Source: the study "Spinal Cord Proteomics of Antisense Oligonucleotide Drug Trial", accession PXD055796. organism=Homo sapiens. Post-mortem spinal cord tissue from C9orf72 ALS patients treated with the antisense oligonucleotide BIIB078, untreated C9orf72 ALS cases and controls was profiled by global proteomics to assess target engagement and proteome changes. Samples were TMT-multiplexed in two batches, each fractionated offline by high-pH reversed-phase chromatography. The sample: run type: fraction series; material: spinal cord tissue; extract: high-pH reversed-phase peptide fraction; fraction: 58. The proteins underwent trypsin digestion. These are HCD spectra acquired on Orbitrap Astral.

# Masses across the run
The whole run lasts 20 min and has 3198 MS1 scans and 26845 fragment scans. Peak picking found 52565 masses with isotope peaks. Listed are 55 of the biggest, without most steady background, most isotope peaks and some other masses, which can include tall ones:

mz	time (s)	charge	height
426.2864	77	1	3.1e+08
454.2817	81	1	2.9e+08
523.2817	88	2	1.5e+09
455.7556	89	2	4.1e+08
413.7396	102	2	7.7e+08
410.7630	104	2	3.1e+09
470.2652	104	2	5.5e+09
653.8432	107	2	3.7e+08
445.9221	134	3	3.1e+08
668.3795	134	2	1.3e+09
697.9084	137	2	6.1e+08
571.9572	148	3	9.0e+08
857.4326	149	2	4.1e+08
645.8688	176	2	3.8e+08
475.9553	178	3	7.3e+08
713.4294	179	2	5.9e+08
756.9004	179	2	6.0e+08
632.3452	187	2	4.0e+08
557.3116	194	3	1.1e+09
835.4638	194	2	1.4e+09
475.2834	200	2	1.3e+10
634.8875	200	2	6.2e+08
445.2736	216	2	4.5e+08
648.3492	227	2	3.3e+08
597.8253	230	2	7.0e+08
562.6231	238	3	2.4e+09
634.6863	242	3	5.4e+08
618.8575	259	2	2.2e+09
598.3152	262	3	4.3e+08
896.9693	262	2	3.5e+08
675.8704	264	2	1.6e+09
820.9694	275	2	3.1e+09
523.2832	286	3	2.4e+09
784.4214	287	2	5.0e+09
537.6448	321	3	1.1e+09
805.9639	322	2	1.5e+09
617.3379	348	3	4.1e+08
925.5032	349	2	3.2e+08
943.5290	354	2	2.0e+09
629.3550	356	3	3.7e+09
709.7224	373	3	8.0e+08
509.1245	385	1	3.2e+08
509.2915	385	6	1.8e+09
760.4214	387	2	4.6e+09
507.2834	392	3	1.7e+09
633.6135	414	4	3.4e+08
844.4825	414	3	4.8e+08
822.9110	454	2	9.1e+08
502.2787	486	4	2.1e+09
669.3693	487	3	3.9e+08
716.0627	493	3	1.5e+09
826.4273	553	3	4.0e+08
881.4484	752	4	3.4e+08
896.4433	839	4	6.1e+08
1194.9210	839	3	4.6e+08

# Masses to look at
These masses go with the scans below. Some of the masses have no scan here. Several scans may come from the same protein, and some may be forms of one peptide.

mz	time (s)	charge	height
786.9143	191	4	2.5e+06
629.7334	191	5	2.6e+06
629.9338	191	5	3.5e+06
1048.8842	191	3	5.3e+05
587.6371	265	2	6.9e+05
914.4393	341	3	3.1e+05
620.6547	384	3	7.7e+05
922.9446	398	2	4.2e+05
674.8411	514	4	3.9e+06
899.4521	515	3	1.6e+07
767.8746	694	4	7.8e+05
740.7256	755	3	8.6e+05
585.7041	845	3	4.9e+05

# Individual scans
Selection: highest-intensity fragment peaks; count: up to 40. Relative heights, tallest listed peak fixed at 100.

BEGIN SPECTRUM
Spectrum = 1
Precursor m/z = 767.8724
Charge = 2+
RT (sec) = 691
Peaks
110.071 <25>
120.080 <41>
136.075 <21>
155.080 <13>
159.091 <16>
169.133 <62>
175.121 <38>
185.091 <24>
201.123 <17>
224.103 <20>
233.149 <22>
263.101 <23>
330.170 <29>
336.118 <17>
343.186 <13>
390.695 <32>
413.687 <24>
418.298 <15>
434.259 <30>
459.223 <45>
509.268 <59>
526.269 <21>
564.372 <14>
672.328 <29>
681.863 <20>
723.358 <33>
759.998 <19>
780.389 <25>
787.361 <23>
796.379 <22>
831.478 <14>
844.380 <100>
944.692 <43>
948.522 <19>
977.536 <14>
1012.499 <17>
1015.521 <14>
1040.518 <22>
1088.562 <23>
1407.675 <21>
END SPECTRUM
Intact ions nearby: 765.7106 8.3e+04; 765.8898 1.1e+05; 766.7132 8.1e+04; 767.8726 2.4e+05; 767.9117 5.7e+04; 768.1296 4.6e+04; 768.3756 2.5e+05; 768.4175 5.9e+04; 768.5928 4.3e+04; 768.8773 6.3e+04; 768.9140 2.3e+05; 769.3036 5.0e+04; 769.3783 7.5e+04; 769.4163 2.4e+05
Peptide matches: {"(+304.21)-GM(+15.99)YDGPVFDLT": "99%"}
Source protein: Dihydropyrimidinase-related protein 3 (DPYSL3, Q14195)
Peaks accounted for:
120.080 F immonium
136.075 Y immonium
233.149 y2+
330.170 y3-H2O+
336.118 internal YDG
459.223 internal PVFD
509.268 b2+
672.328 b3+
723.358 b4-CH4SO+
787.361 b4+
844.380 b5+
1040.518 b7+

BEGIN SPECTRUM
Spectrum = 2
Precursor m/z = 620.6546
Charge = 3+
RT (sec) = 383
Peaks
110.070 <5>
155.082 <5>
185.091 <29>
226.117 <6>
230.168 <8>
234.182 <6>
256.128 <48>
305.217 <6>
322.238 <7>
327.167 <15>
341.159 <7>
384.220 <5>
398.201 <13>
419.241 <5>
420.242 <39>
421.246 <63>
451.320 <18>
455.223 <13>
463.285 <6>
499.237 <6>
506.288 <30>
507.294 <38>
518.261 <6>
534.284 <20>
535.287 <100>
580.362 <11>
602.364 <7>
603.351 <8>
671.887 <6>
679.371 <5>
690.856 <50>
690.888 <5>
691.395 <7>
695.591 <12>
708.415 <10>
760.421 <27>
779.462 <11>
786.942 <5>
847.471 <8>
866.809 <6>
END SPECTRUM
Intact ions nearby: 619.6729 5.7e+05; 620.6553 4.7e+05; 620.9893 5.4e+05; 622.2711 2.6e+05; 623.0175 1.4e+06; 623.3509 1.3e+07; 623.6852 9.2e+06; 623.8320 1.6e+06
Peptide matches: {"(+42.01)-AAAAAGAGSGPWAAQEK(+304.21)": "99%"}
Source protein: Vacuolar fusion protein CCZ1 homolog (CCZ1, P86791)
Peaks accounted for:
185.091 b2+
256.128 b3+
327.167 b4+
341.159 internal GPW
398.201 b5+
451.320 y1+
455.223 b6+
580.362 y2+
691.395 y3-NH3+
708.415 y3+
779.462 y4+

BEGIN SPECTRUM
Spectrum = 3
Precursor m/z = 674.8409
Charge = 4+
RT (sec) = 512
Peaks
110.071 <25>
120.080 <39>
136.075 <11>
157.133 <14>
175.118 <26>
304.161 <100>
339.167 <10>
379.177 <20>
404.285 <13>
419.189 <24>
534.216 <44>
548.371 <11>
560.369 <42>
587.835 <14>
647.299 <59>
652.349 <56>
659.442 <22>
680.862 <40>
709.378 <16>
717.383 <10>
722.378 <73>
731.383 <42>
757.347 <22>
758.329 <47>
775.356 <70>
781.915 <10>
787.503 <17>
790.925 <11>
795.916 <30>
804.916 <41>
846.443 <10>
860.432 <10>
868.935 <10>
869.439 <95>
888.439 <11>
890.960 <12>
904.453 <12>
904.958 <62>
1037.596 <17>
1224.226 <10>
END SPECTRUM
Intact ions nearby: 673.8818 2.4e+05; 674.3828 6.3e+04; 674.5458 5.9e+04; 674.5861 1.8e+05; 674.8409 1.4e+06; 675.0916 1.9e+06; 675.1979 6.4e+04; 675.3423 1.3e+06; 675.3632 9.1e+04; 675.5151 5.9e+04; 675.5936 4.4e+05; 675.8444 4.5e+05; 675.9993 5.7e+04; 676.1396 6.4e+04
Peptide matches: {"(+304.21)-VGVVQYSHEGTFEAIQLDDER": "99%"}
Source protein: Collagen alpha-2(VI) chain (COL6A2, P12110)
Peaks accounted for:
110.071 H immonium
120.080 F immonium
136.075 Y immonium
175.118 y1+
304.161 y2+
379.177 y6-H2O++
404.285 b1+
419.189 y3+
534.216 y4+
560.369 b3+
587.835 b8++
647.299 y5+
652.349 b9++
659.442 b4+
680.862 b10++
722.378 b11-H2O++
731.383 b11++
757.347 y6-H2O+
758.329 y6-NH3+
775.356 y6+
787.503 b5+
795.916 b12-H2O++
804.916 b12++
860.432 b13-H2O++
869.439 b13++
888.439 y7+
904.958 b14++
1037.596 b7+

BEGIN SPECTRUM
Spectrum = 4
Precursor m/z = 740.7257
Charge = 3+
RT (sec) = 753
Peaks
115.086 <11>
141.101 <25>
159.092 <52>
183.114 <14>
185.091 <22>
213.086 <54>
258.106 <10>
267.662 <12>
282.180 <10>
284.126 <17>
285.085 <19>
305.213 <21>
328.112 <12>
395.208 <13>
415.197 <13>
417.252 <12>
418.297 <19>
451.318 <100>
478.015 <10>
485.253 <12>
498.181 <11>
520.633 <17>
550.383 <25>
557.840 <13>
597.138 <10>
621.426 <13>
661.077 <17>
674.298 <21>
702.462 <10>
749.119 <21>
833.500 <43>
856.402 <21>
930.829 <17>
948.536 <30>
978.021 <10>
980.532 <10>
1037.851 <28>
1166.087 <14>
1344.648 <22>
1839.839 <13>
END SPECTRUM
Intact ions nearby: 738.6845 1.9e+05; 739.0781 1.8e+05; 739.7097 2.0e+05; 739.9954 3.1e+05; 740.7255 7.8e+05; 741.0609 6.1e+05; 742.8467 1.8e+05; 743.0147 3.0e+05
Peptide matches: {"ISVGSDSDLVIWDPDAVK(+304.21)": "90%"}
Source protein: Dihydropyrimidinase-related protein 3 (DPYSL3, Q14195)
Peaks accounted for:
159.092 W immonium
183.114 b2-H2O+
282.180 b3-H2O+
305.213 tag ion
328.112 internal DPD
415.197 internal IWD
417.252 y5++
451.318 y1+
550.383 y2+
621.426 y3+
833.500 y5+
856.402 b9-H2O+
948.536 y6+

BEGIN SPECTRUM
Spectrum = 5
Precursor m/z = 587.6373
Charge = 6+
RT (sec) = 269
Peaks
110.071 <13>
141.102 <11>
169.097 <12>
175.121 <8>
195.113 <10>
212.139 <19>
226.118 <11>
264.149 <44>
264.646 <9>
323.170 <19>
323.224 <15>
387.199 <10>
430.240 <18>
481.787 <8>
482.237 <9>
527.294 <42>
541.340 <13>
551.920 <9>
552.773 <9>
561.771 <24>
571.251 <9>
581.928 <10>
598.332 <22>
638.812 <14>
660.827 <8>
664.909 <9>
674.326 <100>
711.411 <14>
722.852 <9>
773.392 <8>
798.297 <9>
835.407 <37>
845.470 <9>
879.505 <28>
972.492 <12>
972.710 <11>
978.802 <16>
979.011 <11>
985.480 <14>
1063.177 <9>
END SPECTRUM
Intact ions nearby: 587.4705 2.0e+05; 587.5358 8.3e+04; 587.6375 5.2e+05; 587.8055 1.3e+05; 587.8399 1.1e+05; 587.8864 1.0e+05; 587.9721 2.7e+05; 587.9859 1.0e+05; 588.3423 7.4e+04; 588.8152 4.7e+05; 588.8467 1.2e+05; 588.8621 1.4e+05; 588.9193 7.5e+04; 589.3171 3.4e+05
Peptide matches: {"(+304.21)-YSEATEHPGAPPQPPPPQQQAQPALAPPSAR isolated at M+1": "90%"}
Source protein: Microtubule-associated protein 6 (MAP6, Q96JE9)
Peaks accounted for:
110.071 H immonium
141.102 internal AP-CO
169.097 internal AP
175.121 y1+
195.113 internal PP
226.118 internal PQ
264.149 y5++
323.170 internal PPQ
430.240 y4+
482.237 internal PQQQ
527.294 y5+
552.773 b7-H2O++
561.771 b7++
598.332 y6+
638.812 b9++
674.326 b10++
711.411 y7+
722.852 b11++
835.407 b13++
879.505 y9+
972.492 b16-NH3++
985.480 b6+

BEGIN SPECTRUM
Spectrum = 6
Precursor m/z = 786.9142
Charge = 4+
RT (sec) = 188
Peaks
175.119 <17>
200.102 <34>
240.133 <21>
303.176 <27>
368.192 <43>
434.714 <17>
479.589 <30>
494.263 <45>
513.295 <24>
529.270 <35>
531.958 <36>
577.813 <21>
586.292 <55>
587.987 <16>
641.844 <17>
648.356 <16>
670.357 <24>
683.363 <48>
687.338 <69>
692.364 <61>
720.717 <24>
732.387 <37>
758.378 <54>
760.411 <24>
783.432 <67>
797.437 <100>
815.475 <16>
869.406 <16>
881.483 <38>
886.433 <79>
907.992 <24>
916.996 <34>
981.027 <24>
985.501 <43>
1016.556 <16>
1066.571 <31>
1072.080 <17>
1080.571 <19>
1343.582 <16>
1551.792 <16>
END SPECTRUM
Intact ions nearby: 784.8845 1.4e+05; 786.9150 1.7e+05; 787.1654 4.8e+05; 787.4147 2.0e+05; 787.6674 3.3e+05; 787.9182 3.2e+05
Peptide matches: {"(+304.21)-RAEGLGHEQTPLPAAQAQVQATGPEAGR": "99%"}
Source protein: Microtubule-associated protein 6 (MAP6, Q96JE9)
Peaks accounted for:
175.119 y1+
200.102 internal AQ
240.133 internal PAA
303.176 y3+
368.192 internal PAAQ
434.714 y9-H2O++
494.263 b11+++
513.295 b7++
529.270 y5+
531.958 b12+++
577.813 b8++
586.292 y6+
587.987 b14+++
641.844 b9++
683.363 b10-H2O++
687.338 y7+
692.364 b10++
720.717 b18+++
758.378 y8+
797.437 b12++
869.406 y9-NH3+
881.483 b14++
886.433 y9+
907.992 b15-H2O++
916.996 b15++
981.027 b16++
985.501 y10+
1080.571 b18++
1551.792 y16+

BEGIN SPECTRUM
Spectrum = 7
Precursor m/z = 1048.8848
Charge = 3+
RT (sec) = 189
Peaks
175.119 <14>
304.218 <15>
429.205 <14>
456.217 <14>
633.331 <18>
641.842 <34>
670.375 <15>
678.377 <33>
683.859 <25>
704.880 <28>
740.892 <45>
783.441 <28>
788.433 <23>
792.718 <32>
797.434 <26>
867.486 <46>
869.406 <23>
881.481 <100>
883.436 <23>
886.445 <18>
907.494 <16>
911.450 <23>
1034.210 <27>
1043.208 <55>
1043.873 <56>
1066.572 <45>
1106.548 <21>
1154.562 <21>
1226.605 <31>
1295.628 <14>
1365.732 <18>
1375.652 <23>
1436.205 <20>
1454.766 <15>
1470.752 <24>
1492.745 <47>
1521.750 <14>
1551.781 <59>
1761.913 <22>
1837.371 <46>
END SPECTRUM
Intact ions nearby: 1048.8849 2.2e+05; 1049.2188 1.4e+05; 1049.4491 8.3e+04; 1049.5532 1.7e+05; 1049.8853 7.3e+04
The same neutral mass as scan 6, at another charge and at about the same time. The peaks in common include scan 6's b9++, b12++, b14++, y1+, y9+ and y16+.
Peptide matches: {"(+304.21)-RAEGLGHEQTPLPAAQAQVQATGPEAGR": "90%"}
Source protein: Microtubule-associated protein 6 (MAP6, Q96JE9)
Peaks accounted for:
175.119 y1+
633.331 b9-NH3++
641.842 b9++
683.859 b10-NH3++
740.892 b11++
788.433 b12-H2O++
797.434 b12++
869.406 y9-NH3+
881.481 b14++
886.445 y9+
1043.208 precursor-NH3+++
1295.628 y13-NH3+
1551.781 y16+
1761.913 y18+

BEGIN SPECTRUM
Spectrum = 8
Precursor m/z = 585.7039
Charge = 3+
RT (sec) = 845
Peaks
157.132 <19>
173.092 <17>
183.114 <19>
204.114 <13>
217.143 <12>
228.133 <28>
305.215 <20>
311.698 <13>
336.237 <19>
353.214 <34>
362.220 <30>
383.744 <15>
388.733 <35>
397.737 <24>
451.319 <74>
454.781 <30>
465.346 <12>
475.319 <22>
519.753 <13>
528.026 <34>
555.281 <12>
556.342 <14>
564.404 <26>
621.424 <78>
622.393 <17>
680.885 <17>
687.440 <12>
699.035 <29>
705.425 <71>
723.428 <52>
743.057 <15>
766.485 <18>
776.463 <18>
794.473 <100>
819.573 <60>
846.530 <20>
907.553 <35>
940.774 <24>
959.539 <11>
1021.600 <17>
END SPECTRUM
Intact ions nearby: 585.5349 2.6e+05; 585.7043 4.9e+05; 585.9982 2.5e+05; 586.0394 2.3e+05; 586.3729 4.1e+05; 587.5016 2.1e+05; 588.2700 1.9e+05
Peptide matches: {"(+304.21)-GLFTAINLGLK(+304.21)": "99%"}
Source protein: Sphingomyelin phosphodiesterase (SMPD1, P17405)
Peaks accounted for:
173.092 internal TA
228.133 internal IN
305.215 tag ion
451.319 y1+
475.319 b2+
564.404 y2+
621.424 y3+
622.393 b3+
705.425 b4-H2O+
723.428 b4+
776.463 b5-H2O+
794.473 b5+
907.553 b6+
1021.600 b7+

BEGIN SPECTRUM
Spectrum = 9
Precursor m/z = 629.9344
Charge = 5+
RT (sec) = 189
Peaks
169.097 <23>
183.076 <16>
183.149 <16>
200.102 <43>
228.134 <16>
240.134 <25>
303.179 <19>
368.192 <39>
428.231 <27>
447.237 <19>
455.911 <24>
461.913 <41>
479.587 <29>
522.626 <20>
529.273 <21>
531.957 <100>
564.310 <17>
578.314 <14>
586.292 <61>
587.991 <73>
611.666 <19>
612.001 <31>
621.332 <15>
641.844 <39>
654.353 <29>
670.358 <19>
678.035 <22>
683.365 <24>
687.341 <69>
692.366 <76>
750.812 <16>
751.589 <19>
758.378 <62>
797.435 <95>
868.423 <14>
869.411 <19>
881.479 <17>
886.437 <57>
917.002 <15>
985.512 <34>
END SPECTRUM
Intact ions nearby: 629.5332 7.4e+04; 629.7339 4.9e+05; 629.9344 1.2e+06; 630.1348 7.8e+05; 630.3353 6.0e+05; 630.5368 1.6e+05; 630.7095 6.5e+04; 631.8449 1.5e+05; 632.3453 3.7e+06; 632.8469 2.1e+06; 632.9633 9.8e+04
Peptide matches: {"(+304.21)-RAEGLGHEQTPLPAAQAQVQATGPEAGR isolated at M+1": "98%"}
Source protein: Microtubule-associated protein 6 (MAP6, Q96JE9)
Peaks accounted for:
169.097 internal PA
200.102 internal AQ
228.134 internal QV
240.134 internal PAA
303.179 y3+
368.192 internal PAAQ
428.231 b9+++
461.913 b10+++
529.273 y5+
531.957 b12+++
564.310 b13+++
586.292 y6+
587.991 b14+++
611.666 b15+++
612.001 b15+++ M+1
641.844 b9++
654.353 b16+++
678.035 b17+++
683.365 b10-H2O++
687.341 y7+
692.366 b10++
758.378 y8+
797.435 b12++
868.423 y9-H2O+
869.411 y9-NH3+
881.479 b14++
886.437 y9+
917.002 b15++
985.512 y10+

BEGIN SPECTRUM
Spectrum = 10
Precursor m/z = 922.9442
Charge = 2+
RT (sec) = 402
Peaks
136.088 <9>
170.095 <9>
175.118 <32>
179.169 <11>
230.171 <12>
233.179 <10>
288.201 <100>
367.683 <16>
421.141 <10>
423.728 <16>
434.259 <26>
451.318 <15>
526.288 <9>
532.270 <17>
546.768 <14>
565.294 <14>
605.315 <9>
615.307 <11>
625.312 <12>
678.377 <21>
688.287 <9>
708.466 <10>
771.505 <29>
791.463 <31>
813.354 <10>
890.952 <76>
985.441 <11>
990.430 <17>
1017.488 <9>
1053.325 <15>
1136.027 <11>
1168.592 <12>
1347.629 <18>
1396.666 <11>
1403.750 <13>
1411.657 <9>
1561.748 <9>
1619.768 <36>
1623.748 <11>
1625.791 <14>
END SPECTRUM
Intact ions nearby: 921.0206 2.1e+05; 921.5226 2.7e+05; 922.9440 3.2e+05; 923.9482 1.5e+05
Peptide matches: {"(+304.21)-EMLIC(+57.02)TNM(+15.99)EDLR": "99%"}
Source protein: Septin-10 (SEPTIN10, Q9P0V9)
Peaks accounted for:
175.118 y1+
288.201 y2+
434.259 b1+
532.270 y4+
565.294 b2+
615.307 y5-CH4SO+
678.377 b3+
791.463 b4+
990.430 y8-CH4SO+
1347.629 y11-CH4SO+

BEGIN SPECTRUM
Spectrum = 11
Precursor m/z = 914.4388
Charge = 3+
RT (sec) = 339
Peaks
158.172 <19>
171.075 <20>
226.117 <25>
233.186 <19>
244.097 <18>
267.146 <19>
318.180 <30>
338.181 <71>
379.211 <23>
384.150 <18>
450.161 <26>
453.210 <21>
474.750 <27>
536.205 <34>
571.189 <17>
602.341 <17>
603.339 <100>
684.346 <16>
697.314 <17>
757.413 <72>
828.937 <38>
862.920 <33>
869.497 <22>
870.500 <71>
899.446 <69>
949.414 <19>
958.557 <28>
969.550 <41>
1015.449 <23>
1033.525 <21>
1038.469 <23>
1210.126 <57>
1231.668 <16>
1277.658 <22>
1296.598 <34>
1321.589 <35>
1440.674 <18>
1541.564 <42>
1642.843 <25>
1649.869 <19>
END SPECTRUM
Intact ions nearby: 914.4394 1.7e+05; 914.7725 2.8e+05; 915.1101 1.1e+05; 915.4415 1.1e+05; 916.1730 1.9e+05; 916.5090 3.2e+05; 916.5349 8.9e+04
Peptide matches: {"(+304.21)-SGPGPGLGSGSTSGPADSVMRQ(+0.98)DYR": "60%", "something else": "40%"}
Source protein: Microtubule-associated protein 6 (MAP6, Q96JE9), if the peptide is right
Peaks accounted for:
226.117 internal GPA
338.181 y2+
453.210 y3+
603.339 b4+
757.413 b6+
870.500 b7+
1038.469 y8-NH3+
1321.589 y11-NH3+

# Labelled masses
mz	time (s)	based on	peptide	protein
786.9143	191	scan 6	(+304.21)-RAEGLGHEQTPLPAAQAQVQATGPEAGR	MAP6
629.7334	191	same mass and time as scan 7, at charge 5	(+304.21)-RAEGLGHEQTPLPAAQAQVQATGPEAGR	MAP6
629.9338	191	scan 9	(+304.21)-RAEGLGHEQTPLPAAQAQVQATGPEAGR isolated at M+1	MAP6
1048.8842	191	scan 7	(+304.21)-RAEGLGHEQTPLPAAQAQVQATGPEAGR	MAP6
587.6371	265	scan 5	(+304.21)-YSEATEHPGAPPQPPPPQQQAQPALAPPSAR isolated at M+1	MAP6
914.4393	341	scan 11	(+304.21)-SGPGPGLGSGSTSGPADSVMRQ(+0.98)DYR (uncertain)	MAP6, if the peptide is right
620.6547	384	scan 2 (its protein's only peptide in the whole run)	(+42.01)-AAAAAGAGSGPWAAQEK(+304.21)	CCZ1 (rests on one peptide)
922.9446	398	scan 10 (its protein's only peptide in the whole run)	(+304.21)-EMLIC(+57.02)TNM(+15.99)EDLR	SEPTIN10 (rests on one peptide)
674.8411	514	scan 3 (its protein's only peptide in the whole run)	(+304.21)-VGVVQYSHEGTFEAIQLDDER	COL6A2 (rests on one peptide)
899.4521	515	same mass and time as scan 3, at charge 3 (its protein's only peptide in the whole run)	(+304.21)-VGVVQYSHEGTFEAIQLDDER	COL6A2 (rests on one peptide)
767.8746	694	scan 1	(+304.21)-GM(+15.99)YDGPVFDLT	DPYSL3
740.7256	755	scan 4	ISVGSDSDLVIWDPDAVK(+304.21)	DPYSL3
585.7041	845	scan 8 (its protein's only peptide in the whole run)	(+304.21)-GLFTAINLGLK(+304.21)	SMPD1 (rests on one peptide)

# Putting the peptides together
- Scans 1 and 4: 2 peptides of Dihydropyrimidinase-related protein 3 (DPYSL3, Q14195). These scans cover residues 401-418 and 497-507 of its 570 residues.
- Scans 5, 6, 7 and 9: 2 peptides of Microtubule-associated protein 6 (MAP6, Q96JE9). These scans cover residues 33-63 and 250-277 of its 813 residues. Scan 11 may belong here too.